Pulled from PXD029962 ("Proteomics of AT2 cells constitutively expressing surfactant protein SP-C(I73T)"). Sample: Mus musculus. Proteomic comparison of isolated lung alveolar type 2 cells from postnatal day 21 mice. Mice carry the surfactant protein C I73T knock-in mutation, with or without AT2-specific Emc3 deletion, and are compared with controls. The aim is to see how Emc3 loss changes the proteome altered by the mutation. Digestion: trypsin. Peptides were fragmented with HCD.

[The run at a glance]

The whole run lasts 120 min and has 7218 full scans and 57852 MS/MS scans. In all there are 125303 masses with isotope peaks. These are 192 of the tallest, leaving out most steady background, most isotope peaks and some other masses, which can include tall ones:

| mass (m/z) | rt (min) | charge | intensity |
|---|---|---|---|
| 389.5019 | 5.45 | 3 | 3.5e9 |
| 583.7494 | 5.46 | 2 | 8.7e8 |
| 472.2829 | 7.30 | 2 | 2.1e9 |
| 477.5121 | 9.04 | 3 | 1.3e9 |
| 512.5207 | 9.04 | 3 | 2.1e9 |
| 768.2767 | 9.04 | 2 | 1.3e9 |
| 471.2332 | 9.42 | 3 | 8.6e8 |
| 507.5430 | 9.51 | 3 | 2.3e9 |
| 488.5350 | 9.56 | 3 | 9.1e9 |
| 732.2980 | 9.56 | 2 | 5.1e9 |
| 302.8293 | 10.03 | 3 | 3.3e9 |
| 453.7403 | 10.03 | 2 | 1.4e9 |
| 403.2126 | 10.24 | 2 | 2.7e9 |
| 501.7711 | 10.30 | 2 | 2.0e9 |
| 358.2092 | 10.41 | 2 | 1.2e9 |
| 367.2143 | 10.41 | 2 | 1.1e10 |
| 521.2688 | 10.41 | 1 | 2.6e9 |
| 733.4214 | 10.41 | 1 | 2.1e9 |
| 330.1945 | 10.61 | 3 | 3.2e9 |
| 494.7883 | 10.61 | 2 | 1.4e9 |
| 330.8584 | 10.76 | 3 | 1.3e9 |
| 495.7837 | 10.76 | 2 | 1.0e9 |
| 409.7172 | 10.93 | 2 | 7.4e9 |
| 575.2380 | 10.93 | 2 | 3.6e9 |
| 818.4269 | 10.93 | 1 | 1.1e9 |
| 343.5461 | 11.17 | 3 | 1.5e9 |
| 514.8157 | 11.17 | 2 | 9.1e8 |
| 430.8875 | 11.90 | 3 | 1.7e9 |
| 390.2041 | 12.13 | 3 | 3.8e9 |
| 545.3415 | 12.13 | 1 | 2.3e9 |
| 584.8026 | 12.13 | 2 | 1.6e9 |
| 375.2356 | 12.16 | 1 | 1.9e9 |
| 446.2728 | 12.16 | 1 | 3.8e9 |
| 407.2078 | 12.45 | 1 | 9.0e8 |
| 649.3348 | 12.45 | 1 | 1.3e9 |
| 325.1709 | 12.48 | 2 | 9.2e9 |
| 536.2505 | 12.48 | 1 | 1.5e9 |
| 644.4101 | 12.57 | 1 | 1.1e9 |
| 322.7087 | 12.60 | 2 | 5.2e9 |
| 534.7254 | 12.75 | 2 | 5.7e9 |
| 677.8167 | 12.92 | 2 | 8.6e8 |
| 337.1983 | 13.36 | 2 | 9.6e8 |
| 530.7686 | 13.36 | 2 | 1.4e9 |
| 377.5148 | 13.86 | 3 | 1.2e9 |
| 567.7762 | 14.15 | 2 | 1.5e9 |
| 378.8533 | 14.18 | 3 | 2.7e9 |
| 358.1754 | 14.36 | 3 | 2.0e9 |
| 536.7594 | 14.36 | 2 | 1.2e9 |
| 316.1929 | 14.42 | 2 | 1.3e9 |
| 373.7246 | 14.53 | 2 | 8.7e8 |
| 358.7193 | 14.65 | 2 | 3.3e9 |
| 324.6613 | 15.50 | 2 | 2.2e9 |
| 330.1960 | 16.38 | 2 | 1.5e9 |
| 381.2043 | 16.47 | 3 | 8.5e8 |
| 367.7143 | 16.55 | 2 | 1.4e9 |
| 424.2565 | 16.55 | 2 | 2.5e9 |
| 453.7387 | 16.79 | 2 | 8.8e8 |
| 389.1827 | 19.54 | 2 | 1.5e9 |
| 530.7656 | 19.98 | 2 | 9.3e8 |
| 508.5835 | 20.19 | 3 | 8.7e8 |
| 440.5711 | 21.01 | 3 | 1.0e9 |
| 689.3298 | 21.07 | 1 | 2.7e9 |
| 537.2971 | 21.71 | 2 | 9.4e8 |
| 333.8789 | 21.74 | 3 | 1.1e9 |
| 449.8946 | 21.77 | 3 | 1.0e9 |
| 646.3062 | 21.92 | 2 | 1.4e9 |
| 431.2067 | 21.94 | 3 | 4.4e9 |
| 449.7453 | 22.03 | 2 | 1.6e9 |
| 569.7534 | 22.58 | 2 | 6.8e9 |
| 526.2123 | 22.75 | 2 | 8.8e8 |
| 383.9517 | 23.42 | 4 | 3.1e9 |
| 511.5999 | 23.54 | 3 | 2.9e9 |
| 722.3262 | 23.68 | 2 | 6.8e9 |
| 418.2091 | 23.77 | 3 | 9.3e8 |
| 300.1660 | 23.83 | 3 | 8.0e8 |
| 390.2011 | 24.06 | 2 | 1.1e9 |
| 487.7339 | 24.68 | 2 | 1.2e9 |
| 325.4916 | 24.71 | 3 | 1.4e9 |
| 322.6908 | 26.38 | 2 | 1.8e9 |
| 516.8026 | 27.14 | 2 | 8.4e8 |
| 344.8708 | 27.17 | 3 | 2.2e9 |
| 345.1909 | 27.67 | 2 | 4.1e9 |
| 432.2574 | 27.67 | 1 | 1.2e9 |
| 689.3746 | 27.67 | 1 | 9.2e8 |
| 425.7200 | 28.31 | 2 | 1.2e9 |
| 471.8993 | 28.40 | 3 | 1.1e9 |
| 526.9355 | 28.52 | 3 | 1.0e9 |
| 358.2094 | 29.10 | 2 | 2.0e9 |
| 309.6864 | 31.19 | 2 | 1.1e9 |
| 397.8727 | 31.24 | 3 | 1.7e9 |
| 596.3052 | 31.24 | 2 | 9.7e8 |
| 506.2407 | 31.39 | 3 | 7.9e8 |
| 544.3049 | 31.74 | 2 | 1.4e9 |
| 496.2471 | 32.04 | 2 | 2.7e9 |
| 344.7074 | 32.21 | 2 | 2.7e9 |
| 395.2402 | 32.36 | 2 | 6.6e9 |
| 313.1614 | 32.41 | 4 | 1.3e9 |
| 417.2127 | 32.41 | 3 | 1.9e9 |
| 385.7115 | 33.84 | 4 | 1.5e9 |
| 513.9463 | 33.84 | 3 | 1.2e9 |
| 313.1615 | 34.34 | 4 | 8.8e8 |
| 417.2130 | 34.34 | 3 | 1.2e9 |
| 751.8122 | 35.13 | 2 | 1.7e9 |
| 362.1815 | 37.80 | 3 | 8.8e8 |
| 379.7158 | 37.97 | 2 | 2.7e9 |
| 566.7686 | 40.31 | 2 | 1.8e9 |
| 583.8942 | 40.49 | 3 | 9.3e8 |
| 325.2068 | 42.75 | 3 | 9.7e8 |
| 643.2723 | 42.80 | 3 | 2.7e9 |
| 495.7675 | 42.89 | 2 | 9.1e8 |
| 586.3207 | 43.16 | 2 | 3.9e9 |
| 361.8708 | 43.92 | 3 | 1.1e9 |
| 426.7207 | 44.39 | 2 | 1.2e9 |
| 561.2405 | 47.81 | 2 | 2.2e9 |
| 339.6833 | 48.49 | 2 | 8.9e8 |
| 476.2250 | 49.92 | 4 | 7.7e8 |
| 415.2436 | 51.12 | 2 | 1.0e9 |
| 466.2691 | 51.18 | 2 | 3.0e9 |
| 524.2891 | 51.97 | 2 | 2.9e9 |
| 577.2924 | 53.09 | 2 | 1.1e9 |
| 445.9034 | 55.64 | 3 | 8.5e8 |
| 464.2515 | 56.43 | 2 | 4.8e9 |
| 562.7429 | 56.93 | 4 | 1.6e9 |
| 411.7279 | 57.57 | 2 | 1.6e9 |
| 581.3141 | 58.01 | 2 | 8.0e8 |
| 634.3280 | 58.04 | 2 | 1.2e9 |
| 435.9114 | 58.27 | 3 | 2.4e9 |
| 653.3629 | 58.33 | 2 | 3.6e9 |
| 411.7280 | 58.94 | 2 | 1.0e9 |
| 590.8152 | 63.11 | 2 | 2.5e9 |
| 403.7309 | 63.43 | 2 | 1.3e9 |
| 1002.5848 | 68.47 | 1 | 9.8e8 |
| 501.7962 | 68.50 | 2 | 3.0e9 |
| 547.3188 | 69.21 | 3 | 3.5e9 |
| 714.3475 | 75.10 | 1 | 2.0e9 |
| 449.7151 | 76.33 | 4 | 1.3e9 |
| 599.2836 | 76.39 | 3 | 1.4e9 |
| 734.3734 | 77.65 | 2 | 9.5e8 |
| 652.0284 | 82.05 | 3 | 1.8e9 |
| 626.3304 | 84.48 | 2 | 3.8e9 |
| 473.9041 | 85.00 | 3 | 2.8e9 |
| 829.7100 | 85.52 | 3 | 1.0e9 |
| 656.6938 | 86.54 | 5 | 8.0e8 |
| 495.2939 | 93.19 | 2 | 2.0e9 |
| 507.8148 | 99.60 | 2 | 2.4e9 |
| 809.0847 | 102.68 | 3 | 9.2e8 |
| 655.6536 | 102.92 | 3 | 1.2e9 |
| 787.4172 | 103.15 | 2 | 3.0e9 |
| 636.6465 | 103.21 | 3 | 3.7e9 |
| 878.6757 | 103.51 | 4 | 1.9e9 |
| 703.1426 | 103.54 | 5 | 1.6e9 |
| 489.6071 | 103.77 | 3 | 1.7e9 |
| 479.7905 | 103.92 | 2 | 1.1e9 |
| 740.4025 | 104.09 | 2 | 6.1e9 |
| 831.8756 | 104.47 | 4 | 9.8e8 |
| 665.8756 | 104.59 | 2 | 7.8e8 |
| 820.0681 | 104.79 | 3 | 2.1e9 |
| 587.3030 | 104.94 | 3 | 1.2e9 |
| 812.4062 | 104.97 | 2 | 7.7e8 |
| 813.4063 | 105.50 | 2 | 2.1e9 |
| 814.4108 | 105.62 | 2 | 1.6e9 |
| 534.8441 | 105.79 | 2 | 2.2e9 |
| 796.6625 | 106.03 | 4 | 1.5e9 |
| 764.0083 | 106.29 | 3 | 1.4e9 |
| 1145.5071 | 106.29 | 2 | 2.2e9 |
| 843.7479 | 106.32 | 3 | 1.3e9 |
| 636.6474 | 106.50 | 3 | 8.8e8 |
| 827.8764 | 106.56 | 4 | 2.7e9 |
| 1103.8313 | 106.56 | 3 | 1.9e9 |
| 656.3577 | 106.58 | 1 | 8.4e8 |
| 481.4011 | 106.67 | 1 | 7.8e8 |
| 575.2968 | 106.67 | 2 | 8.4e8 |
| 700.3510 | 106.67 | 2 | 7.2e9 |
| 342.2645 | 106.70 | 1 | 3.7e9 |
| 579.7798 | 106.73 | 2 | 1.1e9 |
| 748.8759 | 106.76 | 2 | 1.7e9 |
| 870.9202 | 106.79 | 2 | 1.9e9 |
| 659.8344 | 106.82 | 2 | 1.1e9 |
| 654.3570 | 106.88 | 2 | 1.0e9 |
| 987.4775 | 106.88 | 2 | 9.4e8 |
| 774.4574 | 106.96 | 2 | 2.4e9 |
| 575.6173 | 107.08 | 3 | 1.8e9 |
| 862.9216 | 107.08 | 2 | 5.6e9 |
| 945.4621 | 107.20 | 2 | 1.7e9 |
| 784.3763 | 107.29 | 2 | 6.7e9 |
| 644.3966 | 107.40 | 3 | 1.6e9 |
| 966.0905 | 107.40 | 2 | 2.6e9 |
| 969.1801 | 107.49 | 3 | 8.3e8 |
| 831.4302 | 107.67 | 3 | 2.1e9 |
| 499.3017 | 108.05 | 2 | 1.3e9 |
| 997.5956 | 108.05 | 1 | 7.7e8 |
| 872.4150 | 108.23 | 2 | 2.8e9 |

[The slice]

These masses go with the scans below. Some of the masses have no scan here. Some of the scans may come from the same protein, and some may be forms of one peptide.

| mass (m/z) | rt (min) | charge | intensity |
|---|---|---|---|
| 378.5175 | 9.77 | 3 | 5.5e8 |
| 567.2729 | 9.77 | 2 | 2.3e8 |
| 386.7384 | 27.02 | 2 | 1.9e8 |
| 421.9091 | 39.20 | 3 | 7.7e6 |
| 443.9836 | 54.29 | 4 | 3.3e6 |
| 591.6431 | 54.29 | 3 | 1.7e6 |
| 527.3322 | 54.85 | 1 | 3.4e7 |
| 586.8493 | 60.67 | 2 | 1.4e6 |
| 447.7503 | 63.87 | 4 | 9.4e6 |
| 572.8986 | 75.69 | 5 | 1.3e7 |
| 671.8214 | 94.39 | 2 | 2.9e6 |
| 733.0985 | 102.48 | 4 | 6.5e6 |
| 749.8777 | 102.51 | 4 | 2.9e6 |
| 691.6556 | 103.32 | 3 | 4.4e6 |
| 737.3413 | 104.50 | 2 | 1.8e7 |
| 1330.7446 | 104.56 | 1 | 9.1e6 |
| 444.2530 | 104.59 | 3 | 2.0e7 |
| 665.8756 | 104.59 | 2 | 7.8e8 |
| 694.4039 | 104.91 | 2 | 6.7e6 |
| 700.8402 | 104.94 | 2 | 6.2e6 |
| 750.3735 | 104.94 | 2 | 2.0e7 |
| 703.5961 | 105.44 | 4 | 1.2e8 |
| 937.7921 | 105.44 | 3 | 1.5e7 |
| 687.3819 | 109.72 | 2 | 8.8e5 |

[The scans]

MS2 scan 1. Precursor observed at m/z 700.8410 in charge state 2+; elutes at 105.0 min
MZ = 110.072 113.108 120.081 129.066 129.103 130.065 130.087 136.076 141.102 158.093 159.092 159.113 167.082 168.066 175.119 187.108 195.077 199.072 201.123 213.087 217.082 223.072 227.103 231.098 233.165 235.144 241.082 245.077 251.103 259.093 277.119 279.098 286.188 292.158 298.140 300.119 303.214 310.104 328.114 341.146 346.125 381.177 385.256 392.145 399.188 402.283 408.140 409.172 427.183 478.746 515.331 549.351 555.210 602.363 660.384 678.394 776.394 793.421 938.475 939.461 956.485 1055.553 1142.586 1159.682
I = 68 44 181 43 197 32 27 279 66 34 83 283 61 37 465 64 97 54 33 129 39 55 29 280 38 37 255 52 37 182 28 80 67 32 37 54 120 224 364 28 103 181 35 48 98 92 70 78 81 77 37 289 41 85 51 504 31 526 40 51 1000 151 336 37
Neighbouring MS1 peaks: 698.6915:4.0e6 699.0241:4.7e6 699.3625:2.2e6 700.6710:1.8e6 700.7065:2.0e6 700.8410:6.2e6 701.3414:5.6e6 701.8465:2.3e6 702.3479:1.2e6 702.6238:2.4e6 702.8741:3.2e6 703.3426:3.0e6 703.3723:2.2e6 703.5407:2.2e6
Annotated peaks:
imm. F 120.08
imm. Y 136.08
y1-NH3 158.09
internal-SV-CO 159.11
y1 175.12
internal-SV 187.11
internal-ES-H2O 199.07
internal-ES 217.08
a2 231.10
b2-H2O 241.08
internal-DE 245.08
internal-YD-CO 251.10
b2 259.09
internal-EF 277.12
internal-YD 279.10
y2-NH3 286.19
y2 303.21
b3-H2O 328.11
b3 346.13
y3-NH3 385.26
internal-DEF 392.15
y3 402.28
internal-YDE 408.14
b4-H2O 427.18
y7 2+ 478.75
y4 549.35
internal-YDEF 555.21
y5-H2O 660.38
y5 678.39
y6-NH3 776.39
y6 793.42
y7-H2O 938.48
y7-NH3 939.46
y7 956.49
y8 1055.55
y9 1142.59
Proposed peptide: EESVYDEFVKR (prob. 99%)
Protein: Aldehyde dehydrogenase 1A1 (Aldh1a1, P24549)

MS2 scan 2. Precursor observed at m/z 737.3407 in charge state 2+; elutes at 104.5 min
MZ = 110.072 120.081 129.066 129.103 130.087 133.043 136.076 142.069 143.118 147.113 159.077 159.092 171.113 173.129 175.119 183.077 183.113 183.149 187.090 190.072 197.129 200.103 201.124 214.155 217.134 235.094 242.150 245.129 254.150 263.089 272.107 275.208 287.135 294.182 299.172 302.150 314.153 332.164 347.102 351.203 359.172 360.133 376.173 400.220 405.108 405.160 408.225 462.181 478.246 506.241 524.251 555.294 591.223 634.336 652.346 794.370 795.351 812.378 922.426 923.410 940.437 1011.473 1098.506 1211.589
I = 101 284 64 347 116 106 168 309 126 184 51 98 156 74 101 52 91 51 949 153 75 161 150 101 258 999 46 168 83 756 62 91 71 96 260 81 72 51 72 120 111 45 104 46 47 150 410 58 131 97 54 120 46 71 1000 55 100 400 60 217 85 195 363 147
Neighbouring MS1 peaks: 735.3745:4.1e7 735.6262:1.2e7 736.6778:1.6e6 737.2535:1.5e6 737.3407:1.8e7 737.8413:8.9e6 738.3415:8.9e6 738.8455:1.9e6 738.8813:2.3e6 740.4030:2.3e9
Annotated peaks:
imm. F 120.08
y1-H2O 129.10
y1-NH3 130.09
imm. C(cam) 133.04
y1 147.11
internal-SA 159.08
internal-LS-CO 173.13
internal-LS-H2O 183.11
internal-AQ 200.10
internal-LS 201.12
internal-PF-CO 217.13
a2 235.09
internal-PF 245.13
b2 263.09
internal-SAQ 287.14
y2 294.18
internal-PFG 302.15
internal-MLS-H2O 314.15
internal-MLS 332.16
y3 351.20
internal-PFGG 359.17
internal-AQC(cam) 360.13
b3 376.17
internal-LSAQ 400.22
internal-C(cam)PF 405.16
y4 408.23
internal-C(cam)PFG 462.18
y9 2+ 506.24
y5 555.29
y6 652.35
y7-NH3 795.35
y7 812.38
y8-NH3 923.41
y8 940.44
y9 1011.47
y10 1098.51
y11 1211.59
Proposed peptide: MMLSAQC(cam)PFGGFK (prob. 99%)
Protein: Aldehyde dehydrogenase 1A1 (Aldh1a1, P24549)

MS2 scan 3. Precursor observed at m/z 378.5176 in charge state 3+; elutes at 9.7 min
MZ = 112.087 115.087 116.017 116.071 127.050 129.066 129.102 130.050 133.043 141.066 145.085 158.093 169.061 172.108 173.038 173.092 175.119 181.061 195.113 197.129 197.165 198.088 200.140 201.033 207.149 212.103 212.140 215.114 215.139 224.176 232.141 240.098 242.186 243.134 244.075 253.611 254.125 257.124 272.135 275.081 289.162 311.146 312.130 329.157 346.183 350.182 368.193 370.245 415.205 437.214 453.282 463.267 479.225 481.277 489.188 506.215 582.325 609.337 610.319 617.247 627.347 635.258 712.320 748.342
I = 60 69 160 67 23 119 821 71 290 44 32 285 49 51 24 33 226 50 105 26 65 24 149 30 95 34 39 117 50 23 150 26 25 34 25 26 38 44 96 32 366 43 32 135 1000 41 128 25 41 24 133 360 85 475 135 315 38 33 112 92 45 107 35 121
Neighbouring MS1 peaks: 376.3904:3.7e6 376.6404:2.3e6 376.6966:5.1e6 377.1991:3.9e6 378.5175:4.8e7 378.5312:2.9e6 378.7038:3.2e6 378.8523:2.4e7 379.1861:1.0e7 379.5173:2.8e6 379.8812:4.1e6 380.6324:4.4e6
Annotated peaks:
imm. R-NH3 112.09
internal-GA 129.07
imm. C(cam) 133.04
y3 2+ 145.09
y1-NH3 158.09
b2-H2O 169.06
y1 175.12
internal-AK 200.14
y2-NH3 215.11
internal-LE-CO 215.14
y2 232.14
b3-H2O 240.10
internal-KL 242.19
internal-LE 243.13
y5 2+ 253.61
y3-NH3 272.14
internal-C(cam)GG 275.08
y3 289.16
y4-NH3 329.16
y4 346.18
b4-H2O 368.19
internal-GAKL 370.25
b5-H2O 481.28
y5-NH3 489.19
y5 506.22
b6-H2O 610.32
y6-H2O 617.25
y6 635.26
y7 748.34
Proposed peptide: EGAKLEC(cam)GGGR (prob. 99%)
Protein: Aldehyde dehydrogenase 1A1 (Aldh1a1, P24549) (or a close relative)

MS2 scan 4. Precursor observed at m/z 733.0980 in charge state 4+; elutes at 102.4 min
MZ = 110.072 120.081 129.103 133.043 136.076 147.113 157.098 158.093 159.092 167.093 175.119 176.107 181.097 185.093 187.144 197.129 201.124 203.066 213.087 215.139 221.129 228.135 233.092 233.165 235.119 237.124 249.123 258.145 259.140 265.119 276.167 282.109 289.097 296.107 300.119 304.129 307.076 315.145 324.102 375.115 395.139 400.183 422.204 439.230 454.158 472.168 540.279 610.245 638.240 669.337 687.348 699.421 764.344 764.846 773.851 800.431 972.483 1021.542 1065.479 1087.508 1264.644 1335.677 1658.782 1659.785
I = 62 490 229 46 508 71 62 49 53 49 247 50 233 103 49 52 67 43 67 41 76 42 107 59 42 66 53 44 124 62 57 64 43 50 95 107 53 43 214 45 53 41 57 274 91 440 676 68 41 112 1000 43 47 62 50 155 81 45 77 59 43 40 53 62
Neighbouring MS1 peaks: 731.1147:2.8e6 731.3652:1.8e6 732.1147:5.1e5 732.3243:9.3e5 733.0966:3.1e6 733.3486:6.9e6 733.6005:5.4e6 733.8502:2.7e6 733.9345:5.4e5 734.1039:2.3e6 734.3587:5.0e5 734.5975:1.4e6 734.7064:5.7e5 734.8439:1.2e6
Annotated peaks:
imm. H 110.07
imm. F 120.08
imm. C(cam) 133.04
imm. Y 136.08
internal-PS-CO 157.10
y1-NH3 158.09
imm. W 159.09
y1 175.12
internal-PS 185.09
internal-TI-CO 187.14
internal-TI-H2O 197.13
internal-SD 203.07
internal-TI 215.14
internal-FT-CO 221.13
internal-TY-CO 237.12
internal-FT 249.12
y2-NH3 259.14
internal-TY 265.12
y2 276.17
internal-PSD-H2O 282.11
internal-C(cam)AG 289.10
a2 296.11
internal-PSD 300.12
internal-AGW 315.15
b2 324.10
internal-SDGD 375.12
b3 395.14
y3-NH3 422.20
y3 439.23
internal-PSDGD 472.17
y4 540.28
a5 610.25
b5 638.24
y5-H2O 669.34
y5 687.35
b13-H2O 2+ 764.34
b13-H2O 2+ iso1 764.85
y6 800.43
y8 972.48
b19 2+ 1065.48
y9 1087.51
b14 1658.78
b14 iso1 1659.79
Proposed peptide: YC(cam)AGWADK(cam)IHGQTIPSDGDIFTYTR (prob. 40%); else YC(cam)AGWADKIH(cam)GQTIPSDGDIFTYTR (prob. 25%)
Same sequence; the site is what is uncertain.
Protein: Aldehyde dehydrogenase 1A1 (Aldh1a1, P24549), if the peptide is right

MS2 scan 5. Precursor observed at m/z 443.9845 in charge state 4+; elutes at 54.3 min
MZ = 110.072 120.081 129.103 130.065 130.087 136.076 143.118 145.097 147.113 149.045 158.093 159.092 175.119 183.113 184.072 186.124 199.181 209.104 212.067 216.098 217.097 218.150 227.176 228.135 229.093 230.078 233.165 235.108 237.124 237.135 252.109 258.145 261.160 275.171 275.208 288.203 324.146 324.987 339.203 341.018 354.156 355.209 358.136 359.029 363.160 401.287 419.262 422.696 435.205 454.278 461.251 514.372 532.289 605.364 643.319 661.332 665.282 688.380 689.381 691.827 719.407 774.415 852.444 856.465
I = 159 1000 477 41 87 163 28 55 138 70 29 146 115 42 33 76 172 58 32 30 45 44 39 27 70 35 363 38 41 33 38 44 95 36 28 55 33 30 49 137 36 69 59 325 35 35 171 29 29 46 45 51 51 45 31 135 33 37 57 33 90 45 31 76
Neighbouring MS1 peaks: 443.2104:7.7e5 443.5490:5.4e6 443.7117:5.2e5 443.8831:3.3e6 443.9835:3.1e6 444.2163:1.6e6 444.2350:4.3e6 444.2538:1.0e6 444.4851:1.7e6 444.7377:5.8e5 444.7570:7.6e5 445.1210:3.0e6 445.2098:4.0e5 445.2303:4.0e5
Annotated peaks:
imm. H 110.07
imm. F 120.08
y1-H2O 129.10
y1-NH3 130.09
y1 147.11
imm. W 159.09
internal-GK 186.12
internal-IN 228.14
internal-NN 229.09
a2 233.17
internal-HN 252.11
b2 261.16
y2 275.21
internal-WH 324.15
internal-NNE 358.14
y4 419.26
y6 605.36
y11 2+ 643.32
y12-NH3 2+ 691.83
y7 719.41
y8 856.47
Proposed peptide: IFINNEWHNSVSGKK (prob. 99%)
Protein: Aldehyde dehydrogenase 1A1 (Aldh1a1, P24549)

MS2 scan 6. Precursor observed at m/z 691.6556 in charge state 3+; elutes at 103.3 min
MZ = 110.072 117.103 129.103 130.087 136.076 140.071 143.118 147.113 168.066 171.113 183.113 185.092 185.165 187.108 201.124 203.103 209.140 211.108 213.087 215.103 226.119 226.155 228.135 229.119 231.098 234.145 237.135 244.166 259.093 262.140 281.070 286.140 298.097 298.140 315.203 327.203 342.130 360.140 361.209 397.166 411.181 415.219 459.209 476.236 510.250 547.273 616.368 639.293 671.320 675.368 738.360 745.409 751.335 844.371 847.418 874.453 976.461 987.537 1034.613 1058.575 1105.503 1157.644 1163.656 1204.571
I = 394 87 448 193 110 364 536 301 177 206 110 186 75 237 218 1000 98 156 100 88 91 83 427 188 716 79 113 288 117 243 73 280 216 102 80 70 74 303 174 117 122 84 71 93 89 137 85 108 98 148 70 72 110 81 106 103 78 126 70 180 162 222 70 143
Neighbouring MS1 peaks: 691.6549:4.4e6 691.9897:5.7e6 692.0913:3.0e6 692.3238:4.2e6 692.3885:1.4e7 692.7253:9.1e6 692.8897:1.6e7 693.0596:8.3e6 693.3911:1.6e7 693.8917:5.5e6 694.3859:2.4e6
Annotated peaks:
imm. H 110.07
y1-H2O 129.10
y1-NH3 130.09
y1 147.11
internal-DV-CO 187.11
internal-EV-CO 201.12
a2 203.10
internal-HV-CO 209.14
internal-EV-H2O 211.11
b2-H2O 213.09
internal-DV 215.10
internal-EV 229.12
b2 231.10
internal-HV 237.14
internal-EE 259.09
y2 262.14
internal-ADV 286.14
internal-C(cam)H 298.10
b3-H2O 342.13
b3 360.14
y3 361.21
internal-C(cam)HV 397.17
internal-IC(cam)H 411.18
b4 459.21
y4 476.24
internal-VIC(cam)H 510.25
y5 547.27
y12 2+ 671.32
y6 675.37
y13 2+ 751.34
y8 847.42
y9 976.46
y10 1105.50
y11 1204.57
Proposed peptide: TEEVIC(cam)HVEEGDKADVDK (prob. 99%)
Protein: Aldehyde dehydrogenase 1A1 (Aldh1a1, P24549) (or a close relative)

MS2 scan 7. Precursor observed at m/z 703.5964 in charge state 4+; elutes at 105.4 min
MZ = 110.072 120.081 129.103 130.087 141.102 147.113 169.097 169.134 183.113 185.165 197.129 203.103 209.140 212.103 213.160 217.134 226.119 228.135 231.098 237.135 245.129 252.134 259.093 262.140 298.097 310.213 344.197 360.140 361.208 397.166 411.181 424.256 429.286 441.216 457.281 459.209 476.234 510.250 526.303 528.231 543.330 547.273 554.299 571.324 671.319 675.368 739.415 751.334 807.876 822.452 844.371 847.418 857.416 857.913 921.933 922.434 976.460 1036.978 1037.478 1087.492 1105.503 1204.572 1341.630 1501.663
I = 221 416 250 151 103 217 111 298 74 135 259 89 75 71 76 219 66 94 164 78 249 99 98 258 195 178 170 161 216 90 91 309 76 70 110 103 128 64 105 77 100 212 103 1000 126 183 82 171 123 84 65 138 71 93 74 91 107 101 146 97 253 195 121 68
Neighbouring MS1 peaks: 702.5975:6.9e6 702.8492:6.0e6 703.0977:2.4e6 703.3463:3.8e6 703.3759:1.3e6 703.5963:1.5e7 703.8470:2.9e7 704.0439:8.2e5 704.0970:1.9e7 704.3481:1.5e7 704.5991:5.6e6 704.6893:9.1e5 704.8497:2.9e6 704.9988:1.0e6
Against scan 6, the neutral mass is about 738.41 Da heavier. Recurring here: scan 6's y5, y6, y8, y9, y10, y11, y12 2+ and y13 2+.
Annotated peaks:
imm. H 110.07
imm. F 120.08
y1-H2O 129.10
y1-NH3 130.09
internal-PA-CO 141.10
y1 147.11
internal-PA 169.10
internal-PV-CO 169.13
internal-VL-CO 185.17
internal-PV 197.13
internal-TE-CO 203.10
internal-HV-CO 209.14
internal-NP 212.10
internal-VL 213.16
a2 217.13
internal-LN 228.14
internal-TE 231.10
internal-HV 237.14
b2 245.13
internal-EE 259.09
y2 262.14
internal-C(cam)H 298.10
internal-PVL 310.21
b3 344.20
internal-TEE 360.14
y3 361.21
internal-C(cam)HV 397.17
internal-IC(cam)H 411.18
internal-PVLN 424.26
a4 429.29
b4 457.28
y4-NH3 459.21
y4 476.23
internal-VIC(cam)H 510.25
internal-PATEE 528.23
a5 543.33
y5 547.27
b5-NH3 554.30
b5 571.32
y12 2+ 671.32
y6 675.37
b7 739.42
y13 2+ 751.33
y14 2+ 807.88
b8-H2O 822.45
y8 847.42
y15 2+ 857.42
y15 2+ iso1 857.91
y16 2+ 921.93
y16 2+ iso1 922.43
y9 976.46
y18 2+ 1036.98
y18 2+ iso1 1037.48
y10-H2O 1087.49
y10 1105.50
y11 1204.57
y12 1341.63
y13 1501.66
Proposed peptide: FPVLNPATEEVIC(cam)HVEEGDKADVDK (prob. 99%)
Protein: Aldehyde dehydrogenase 1A1 (Aldh1a1, P24549) (or a close relative)

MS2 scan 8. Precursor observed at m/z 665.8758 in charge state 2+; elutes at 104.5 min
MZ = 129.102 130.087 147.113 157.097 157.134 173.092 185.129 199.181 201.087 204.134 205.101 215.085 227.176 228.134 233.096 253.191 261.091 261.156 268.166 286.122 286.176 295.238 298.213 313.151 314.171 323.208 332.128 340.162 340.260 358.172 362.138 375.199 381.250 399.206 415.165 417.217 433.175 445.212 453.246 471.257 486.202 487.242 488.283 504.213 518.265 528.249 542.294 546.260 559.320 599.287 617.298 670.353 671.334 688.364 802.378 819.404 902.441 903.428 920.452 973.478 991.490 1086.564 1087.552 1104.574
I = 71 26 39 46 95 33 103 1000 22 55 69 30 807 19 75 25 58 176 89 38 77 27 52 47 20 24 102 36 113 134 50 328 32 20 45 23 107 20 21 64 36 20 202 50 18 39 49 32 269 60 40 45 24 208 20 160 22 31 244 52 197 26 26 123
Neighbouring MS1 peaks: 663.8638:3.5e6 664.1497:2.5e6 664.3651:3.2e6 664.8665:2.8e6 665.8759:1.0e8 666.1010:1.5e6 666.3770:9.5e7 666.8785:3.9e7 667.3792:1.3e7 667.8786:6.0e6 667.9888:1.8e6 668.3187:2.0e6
Annotated peaks:
y1-H2O 129.10
y1-NH3 130.09
y1 147.11
internal-LA-CO 157.13
internal-AT 173.09
internal-LA 185.13
a2 199.18
internal-EA 201.09
y2 204.13
internal-TM-CO 205.10
internal-TM-H2O 215.09
b2 227.18
internal-LN 228.13
internal-TM 233.10
internal-ME 261.09
y3 261.16
internal-LAT-H2O 268.17
internal-LAT 286.18
internal-LLA 298.21
internal-EAL 314.17
internal-MEA 332.13
b3 340.26
y4-NH3 358.17
internal-TME 362.14
y4 375.20
internal-LATM 417.22
internal-ATME 433.18
internal-MEAL 445.21
y5-NH3 471.26
y10-H2O 2+ 487.24
y5 488.28
y6-NH3 542.29
y6 559.32
y7-H2O 670.35
y7-NH3 671.33
y7 688.36
y8-NH3 802.38
y8 819.40
y9-H2O 902.44
y9-NH3 903.43
y9 920.45
y10-H2O 973.48
y10 991.49
y11-H2O 1086.56
y11-NH3 1087.55
y11 1104.57
Proposed peptide: LLLATMEALNGGK (prob. 99%)
Protein: Aldehyde dehydrogenase 1A1 (Aldh1a1, P24549)

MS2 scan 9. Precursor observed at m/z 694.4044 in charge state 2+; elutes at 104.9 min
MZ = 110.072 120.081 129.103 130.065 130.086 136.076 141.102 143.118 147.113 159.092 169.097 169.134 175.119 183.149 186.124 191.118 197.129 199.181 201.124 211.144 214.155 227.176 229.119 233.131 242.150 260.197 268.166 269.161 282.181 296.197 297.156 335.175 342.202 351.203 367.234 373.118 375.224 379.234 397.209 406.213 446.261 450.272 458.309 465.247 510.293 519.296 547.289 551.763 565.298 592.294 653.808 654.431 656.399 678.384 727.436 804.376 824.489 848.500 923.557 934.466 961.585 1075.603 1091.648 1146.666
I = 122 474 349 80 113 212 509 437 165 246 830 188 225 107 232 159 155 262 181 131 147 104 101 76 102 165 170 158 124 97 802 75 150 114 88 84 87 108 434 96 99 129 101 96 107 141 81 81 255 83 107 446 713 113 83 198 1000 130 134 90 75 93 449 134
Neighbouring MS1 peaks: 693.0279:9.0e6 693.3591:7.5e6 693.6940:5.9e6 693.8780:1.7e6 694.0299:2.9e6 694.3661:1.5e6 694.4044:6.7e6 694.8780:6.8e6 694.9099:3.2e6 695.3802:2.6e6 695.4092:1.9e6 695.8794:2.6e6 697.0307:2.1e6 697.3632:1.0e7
Annotated peaks:
y1-H2O 129.10
y1-NH3 130.09
a2 141.10
y1 147.11
b2 169.10
internal-VP-CO 169.13
internal-PL-CO 183.15
internal-VP 197.13
internal-DL-CO 201.12
internal-PL 211.14
internal-DL 229.12
y2 260.20
internal-PAV 268.17
a3 269.16
internal-APL 282.18
b3 297.16
y3 375.22
internal-PAPL 379.23
internal-PLAD 397.21
y4 446.26
internal-PAPLA 450.27
b5 465.25
internal-PLADL 510.29
b6-NH3 547.29
internal-PAPLAD 565.30
y6 656.40
y7 727.44
y8 824.49
y9 923.56
y11 1091.65
Proposed peptide: PAQPAVPAPLADLK (prob. 99%)
Protein: Aldehyde dehydrogenase 1A1 (Aldh1a1, P24549)

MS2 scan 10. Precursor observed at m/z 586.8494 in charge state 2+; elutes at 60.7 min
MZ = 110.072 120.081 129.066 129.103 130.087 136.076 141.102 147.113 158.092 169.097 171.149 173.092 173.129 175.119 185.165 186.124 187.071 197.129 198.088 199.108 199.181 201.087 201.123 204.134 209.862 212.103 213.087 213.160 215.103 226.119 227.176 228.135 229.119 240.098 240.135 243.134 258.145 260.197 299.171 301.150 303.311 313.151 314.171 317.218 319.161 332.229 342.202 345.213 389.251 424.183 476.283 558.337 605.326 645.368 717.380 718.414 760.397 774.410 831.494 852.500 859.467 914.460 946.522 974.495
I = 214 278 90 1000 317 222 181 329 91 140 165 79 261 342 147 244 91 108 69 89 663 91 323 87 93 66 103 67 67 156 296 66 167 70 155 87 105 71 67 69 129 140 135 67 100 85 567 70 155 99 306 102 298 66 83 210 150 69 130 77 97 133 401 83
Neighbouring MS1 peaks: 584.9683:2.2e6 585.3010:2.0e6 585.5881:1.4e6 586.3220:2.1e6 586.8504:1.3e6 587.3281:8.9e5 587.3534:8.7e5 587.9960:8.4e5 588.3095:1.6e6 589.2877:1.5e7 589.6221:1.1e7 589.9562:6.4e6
Annotated peaks:
y1-H2O 129.10
y1-NH3 130.09
y1 147.11
a2 199.18
b2 227.18
y2 332.23
b3 342.20
y3 389.25
y4 476.28
y5 605.33
y6 718.41
y7 831.49
y8 946.52
Proposed peptide: ILDLIESGK(cam)K (prob. 75%)
Protein: Aldehyde dehydrogenase 1A1 (Aldh1a1, P24549), if the peptide is right

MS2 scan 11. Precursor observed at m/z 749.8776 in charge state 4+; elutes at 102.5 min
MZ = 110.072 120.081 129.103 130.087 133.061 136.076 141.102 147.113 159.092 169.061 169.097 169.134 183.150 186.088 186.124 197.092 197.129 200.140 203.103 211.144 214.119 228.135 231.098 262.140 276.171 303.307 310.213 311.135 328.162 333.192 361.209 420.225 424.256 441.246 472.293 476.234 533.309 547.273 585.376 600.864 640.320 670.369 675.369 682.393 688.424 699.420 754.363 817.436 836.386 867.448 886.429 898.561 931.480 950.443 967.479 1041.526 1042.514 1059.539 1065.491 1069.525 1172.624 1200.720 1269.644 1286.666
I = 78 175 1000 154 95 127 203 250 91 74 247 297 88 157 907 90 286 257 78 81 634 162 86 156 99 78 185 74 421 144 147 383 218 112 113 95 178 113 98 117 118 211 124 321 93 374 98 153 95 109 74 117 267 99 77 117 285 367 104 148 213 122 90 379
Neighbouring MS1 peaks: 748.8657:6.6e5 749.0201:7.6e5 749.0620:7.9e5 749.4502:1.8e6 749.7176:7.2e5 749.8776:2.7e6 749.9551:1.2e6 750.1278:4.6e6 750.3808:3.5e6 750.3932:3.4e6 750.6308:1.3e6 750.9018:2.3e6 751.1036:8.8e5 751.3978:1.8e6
Annotated peaks:
imm. H 110.07
imm. F 120.08
y1-H2O 129.10
y1-NH3 130.09
y1 147.11
b4-NH3 2+ 228.14
y2 262.14
b2 276.17
internal-PVL 310.21
y3 361.21
internal-PVLN 424.26
b4 472.29
y4 476.23
y5 547.27
b5 585.38
y6 675.37
b6-NH3 682.39
b6 699.42
y14 2+ 836.39
y16 2+ 950.44
y18 2+ 1065.49
Proposed peptide: KFPVLNPATEEVIC(cam)H(cam)VEEGDKADVDK (prob. 30%); else KFPVLNPATEEVIC(cam)HVEEGD(cam)KADVDK (prob. 15%); else KFPVLNPATEEVIC(cam)HVEEGDK(cam)ADVDK (prob. 5%); else KFPVLNPATEEVIC(cam)HVE(cam)EGDKADVDK (prob. 5%)
Same sequence; the site is what is uncertain.
Protein: Aldehyde dehydrogenase 1A1 (Aldh1a1, P24549) (or a close relative), if the peptide is right

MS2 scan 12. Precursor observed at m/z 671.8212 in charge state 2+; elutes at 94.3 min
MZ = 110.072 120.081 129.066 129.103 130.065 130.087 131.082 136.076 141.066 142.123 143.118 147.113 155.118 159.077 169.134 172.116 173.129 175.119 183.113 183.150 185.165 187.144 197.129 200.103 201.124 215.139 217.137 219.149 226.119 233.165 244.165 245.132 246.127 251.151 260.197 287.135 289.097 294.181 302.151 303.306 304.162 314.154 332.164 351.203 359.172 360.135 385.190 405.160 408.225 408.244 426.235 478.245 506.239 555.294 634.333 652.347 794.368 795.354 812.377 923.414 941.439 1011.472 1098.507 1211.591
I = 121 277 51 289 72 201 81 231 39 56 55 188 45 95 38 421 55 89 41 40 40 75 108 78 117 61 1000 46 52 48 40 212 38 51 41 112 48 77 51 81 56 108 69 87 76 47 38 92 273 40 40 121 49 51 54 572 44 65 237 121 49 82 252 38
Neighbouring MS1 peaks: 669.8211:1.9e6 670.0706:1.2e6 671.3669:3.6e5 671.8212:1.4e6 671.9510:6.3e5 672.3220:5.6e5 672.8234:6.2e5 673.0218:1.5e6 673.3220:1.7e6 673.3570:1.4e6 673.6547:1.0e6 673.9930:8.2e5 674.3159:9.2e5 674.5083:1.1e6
Against scan 2, the neutral mass is about 131.04 Da lighter. Shared peaks include scan 2's y4, y5, y6, y7, y9, y9 2+, y10 and y11. Shifted by that mass: scan 2's b3 to 245.13 (b2 here).
Annotated peaks:
imm. F 120.08
y1-H2O 129.10
y1-NH3 130.09
internal-SA-CO 131.08
internal-SA-H2O 141.07
y1 147.11
internal-SA 159.08
internal-LS-CO 173.13
internal-LS-H2O 183.11
internal-AQ 200.10
internal-LS 201.12
a2 217.14
b2 245.13
internal-SAQ 287.14
internal-QC(cam) 289.10
y2 294.18
internal-PFG 302.15
b3-H2O 314.15
b3 332.16
y3 351.20
internal-PFGG 359.17
internal-AQC(cam) 360.14
b4-H2O 385.19
internal-C(cam)PF 405.16
y4 408.23
y9 2+ 506.24
y5 555.29
y6 652.35
y7-NH3 795.35
y7 812.38
y8-NH3 923.41
y9 1011.47
y10 1098.51
y11 1211.59
Proposed peptide: MLSAQC(cam)PFGGFK (prob. 99%)
Protein: Aldehyde dehydrogenase 1A1 (Aldh1a1, P24549)

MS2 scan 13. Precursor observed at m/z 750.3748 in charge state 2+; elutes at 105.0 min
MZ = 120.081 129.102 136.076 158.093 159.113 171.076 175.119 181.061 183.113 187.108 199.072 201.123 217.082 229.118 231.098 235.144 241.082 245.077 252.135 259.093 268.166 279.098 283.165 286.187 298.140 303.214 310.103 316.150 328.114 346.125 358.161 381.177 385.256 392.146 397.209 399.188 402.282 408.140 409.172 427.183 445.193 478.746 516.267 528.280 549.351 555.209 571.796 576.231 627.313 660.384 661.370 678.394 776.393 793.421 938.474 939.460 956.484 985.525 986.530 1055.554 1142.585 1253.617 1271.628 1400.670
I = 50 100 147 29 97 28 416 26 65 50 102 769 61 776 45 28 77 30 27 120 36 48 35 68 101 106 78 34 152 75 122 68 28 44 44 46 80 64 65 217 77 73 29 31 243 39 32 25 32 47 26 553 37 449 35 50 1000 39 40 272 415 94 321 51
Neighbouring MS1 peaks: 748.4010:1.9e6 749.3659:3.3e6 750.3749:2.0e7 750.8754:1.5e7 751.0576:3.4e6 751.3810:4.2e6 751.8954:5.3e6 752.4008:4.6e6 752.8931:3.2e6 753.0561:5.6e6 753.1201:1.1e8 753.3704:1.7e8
Compared with scan 1, this peptide measures about 99.07 Da heavier. The two peak together, so the shorter may have broken off the longer in the ion source. Recurring here: scan 1's y3, y4, y5, y6, y7, y7 2+, y8 and y9. Shifted by that mass: that scan's b2 to 358.16 (b3 here), b3 to 445.19 (b4 here).
Annotated peaks:
imm. F 120.08
imm. Y 136.08
y1-NH3 158.09
internal-SV-CO 159.11
y1 175.12
internal-SV 187.11
internal-ES-H2O 199.07
a2 201.12
internal-ES 217.08
b2 229.12
internal-EE-CO 231.10
internal-EE-H2O 241.08
internal-DE 245.08
internal-EE 259.09
internal-YD 279.10
y2-NH3 286.19
internal-ESV-H2O 298.14
y2 303.21
internal-ESV 316.15
internal-EES-H2O 328.11
internal-EES 346.13
b3 358.16
y3-NH3 385.26
internal-DEF 392.15
y3 402.28
internal-YDE 408.14
b4-H2O 427.18
b4 445.19
y7 2+ 478.75
y8 2+ 528.28
y4 549.35
internal-YDEF 555.21
y9 2+ 571.80
y10-H2O 2+ 627.31
y5-H2O 660.38
y5-NH3 661.37
y5 678.39
y6-NH3 776.39
y6 793.42
y7-H2O 938.47
y7-NH3 939.46
y7 956.48
y8 1055.55
y9 1142.59
y10-H2O 1253.62
y10 1271.63
y11 1400.67
Proposed peptide: VEESVYDEFVKR (prob. 99%)
Protein: Aldehyde dehydrogenase 1A1 (Aldh1a1, P24549)

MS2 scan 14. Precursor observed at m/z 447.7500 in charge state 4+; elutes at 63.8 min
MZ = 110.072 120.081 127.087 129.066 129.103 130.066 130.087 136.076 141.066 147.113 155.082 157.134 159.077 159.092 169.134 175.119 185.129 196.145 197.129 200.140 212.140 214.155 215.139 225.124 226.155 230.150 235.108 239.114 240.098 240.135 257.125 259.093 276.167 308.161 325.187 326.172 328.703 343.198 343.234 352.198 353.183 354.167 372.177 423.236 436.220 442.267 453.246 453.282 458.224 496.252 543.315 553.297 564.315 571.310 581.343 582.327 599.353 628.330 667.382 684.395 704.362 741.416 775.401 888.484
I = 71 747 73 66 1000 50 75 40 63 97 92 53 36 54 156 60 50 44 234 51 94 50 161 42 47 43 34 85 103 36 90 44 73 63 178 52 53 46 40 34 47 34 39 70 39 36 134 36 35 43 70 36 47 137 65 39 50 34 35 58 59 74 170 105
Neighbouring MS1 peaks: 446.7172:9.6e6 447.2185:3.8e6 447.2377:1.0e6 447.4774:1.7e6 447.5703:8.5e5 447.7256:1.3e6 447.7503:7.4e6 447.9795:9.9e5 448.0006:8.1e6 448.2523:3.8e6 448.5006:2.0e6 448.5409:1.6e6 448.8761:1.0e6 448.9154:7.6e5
Annotated peaks:
imm. F 120.08
y1-H2O 129.10
y1-NH3 130.09
y1 147.11
a2 157.13
b2 185.13
internal-PVQ 325.19
internal-EEI-H2O 354.17
internal-EEI 372.18
b4 442.27
internal-PVQQ 453.25
internal-AKEE 458.22
a5 543.32
b5-H2O 553.30
b5 571.31
b6 684.40
b8 888.48
Proposed peptide: IAKEEIFGPVQQIM(cam)K (prob. 60%)
Protein: Aldehyde dehydrogenase 1A1 (Aldh1a1, P24549) (or a close relative), if the peptide is right

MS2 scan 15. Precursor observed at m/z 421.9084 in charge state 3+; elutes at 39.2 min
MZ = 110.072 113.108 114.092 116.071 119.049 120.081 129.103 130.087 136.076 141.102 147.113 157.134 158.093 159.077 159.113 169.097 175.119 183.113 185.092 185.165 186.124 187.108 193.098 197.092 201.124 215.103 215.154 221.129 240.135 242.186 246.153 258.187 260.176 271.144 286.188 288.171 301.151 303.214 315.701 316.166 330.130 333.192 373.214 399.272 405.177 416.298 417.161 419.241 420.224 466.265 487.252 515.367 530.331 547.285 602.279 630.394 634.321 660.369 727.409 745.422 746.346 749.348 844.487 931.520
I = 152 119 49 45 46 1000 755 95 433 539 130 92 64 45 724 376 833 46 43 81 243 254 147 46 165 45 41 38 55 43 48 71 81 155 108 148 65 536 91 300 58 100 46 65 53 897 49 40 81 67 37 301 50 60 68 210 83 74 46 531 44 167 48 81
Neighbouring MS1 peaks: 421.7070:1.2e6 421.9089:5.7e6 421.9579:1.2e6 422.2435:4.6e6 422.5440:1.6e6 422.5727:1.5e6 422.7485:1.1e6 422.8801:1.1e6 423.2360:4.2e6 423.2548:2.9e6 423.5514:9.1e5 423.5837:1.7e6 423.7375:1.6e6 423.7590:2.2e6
Annotated peaks:
imm. F 120.08
y1-NH3 158.09
internal-SV-CO 159.11
internal-SV-H2O 169.10
y1 175.12
internal-SV 187.11
internal-VD 215.10
internal-IK 242.19
y4 2+ 258.19
y2-NH3 286.19
y2 303.21
y5 2+ 315.70
b2-NH3 316.17
internal-VDD 330.13
b2 333.19
y6 2+ 373.21
y3-NH3 399.27
y3 416.30
internal-SVDD 417.16
b3 420.22
y8 2+ 466.27
internal-K(cam)SVD 487.25
y4 515.37
y5 630.39
b5 634.32
y6-H2O 727.41
y6 745.42
b6 749.35
y7 844.49
y8 931.52
Proposed peptide: FK(cam)SVDDVIKR (prob. 45%); else (cam)-FKSVDDVIKR (prob. 25%)
Same sequence; the site is what is uncertain.
Protein: Aldehyde dehydrogenase 1A1 (Aldh1a1, P24549), if the peptide is right

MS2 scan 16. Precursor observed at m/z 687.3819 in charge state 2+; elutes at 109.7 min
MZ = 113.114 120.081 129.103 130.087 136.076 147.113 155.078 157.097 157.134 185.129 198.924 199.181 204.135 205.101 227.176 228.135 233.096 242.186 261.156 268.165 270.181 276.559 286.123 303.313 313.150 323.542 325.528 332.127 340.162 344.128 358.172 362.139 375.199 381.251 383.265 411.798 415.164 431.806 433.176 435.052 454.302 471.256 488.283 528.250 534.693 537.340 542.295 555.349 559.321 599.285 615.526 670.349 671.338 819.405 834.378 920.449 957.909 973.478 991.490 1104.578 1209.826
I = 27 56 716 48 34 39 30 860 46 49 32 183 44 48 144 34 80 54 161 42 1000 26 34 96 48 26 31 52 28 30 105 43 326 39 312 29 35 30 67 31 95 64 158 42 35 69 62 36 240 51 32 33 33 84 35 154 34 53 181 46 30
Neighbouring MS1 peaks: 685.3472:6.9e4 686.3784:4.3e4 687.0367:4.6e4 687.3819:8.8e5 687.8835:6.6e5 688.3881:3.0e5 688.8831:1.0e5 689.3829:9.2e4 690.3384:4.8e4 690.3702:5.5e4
Relative to scan 8, the neutral mass is about 43.01 Da heavier. Recurring here: scan 8's y3, y4, y5, y6, y8, y9, y10 and y11. Shifted by that mass: that scan's b2 to 270.18, b3 to 383.27.
Annotated peaks:
a1 129.10
y1-NH3 130.09
y1 147.11
b1 157.10
internal-LA-CO 157.13
internal-LA 185.13
internal-LL-CO 199.18
y2 204.14
internal-TM-CO 205.10
internal-LL 227.18
internal-LN 228.14
internal-TM 233.10
a2 242.19
y3 261.16
b2 270.18
internal-MEA 332.13
internal-TME-H2O 344.13
y4-NH3 358.17
internal-TME 362.14
y4 375.20
b3 383.27
internal-ATME 433.18
b4 454.30
y5-NH3 471.26
y5 488.28
b5-H2O 537.34
y6-NH3 542.30
b5 555.35
y6 559.32
y7-H2O 670.35
y7-NH3 671.34
y8 819.41
y9 920.45
y10-H2O 973.48
y10 991.49
y11 1104.58
Proposed peptide: (carb)-LLLATMEALNGGK (prob. 90%)
Protein: Aldehyde dehydrogenase 1A1 (Aldh1a1, P24549)

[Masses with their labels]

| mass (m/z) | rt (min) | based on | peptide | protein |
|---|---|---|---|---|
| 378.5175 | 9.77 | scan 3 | EGAKLEC(cam)GGGR | Aldh1a1 (or a close relative) |
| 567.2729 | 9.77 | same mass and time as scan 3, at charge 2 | EGAKLEC(cam)GGGR | Aldh1a1 (or a close relative) |
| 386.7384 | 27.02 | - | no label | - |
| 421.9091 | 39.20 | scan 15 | FK(cam)SVDDVIKR (only a guess) | Aldh1a1, if the peptide is right |
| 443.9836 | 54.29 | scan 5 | IFINNEWHNSVSGKK | Aldh1a1 |
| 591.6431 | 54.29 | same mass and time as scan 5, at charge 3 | IFINNEWHNSVSGKK | Aldh1a1 |
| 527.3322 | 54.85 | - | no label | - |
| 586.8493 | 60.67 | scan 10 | ILDLIESGK(cam)K (uncertain) | Aldh1a1, if the peptide is right |
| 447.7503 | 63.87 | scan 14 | IAKEEIFGPVQQIM(cam)K (uncertain) | Aldh1a1 (or a close relative), if the peptide is right |
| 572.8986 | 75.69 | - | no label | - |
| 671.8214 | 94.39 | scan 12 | MLSAQC(cam)PFGGFK | Aldh1a1 |
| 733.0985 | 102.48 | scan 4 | YC(cam)AGWADK(cam)IHGQTIPSDGDIFTYTR (only a guess) | Aldh1a1, if the peptide is right |
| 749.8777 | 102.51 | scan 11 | KFPVLNPATEEVIC(cam)H(cam)VEEGDKADVDK (only a guess) | Aldh1a1 (or a close relative), if the peptide is right |
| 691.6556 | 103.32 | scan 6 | TEEVIC(cam)HVEEGDKADVDK | Aldh1a1 (or a close relative) |
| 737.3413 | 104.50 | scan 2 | MMLSAQC(cam)PFGGFK | Aldh1a1 |
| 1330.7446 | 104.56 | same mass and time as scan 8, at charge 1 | LLLATMEALNGGK | Aldh1a1 |
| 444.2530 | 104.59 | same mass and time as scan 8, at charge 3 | LLLATMEALNGGK | Aldh1a1 |
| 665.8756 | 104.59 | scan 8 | LLLATMEALNGGK | Aldh1a1 |
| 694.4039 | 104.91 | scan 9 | PAQPAVPAPLADLK | Aldh1a1 |
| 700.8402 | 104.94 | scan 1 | EESVYDEFVKR | Aldh1a1 |
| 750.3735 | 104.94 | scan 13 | VEESVYDEFVKR | Aldh1a1 |
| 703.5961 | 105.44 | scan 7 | FPVLNPATEEVIC(cam)HVEEGDKADVDK | Aldh1a1 (or a close relative) |
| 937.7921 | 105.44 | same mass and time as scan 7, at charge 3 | FPVLNPATEEVIC(cam)HVEEGDKADVDK | Aldh1a1 (or a close relative) |
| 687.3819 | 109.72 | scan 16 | (carb)-LLLATMEALNGGK | Aldh1a1 |

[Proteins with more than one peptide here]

- Scans 1, 2, 3, 5, 6, 7, 8, 9, 12, 13 and 16: 10 peptides of Aldehyde dehydrogenase 1A1 (Aldh1a1, P24549). These scans cover residues 4-17, 23-62, 101-113, 311-322, 364-374 and 458-470 of its 501 residues. 3 of the peptides could also come from a close relative. Scans 4, 10, 11, 14 and 15 may belong here too.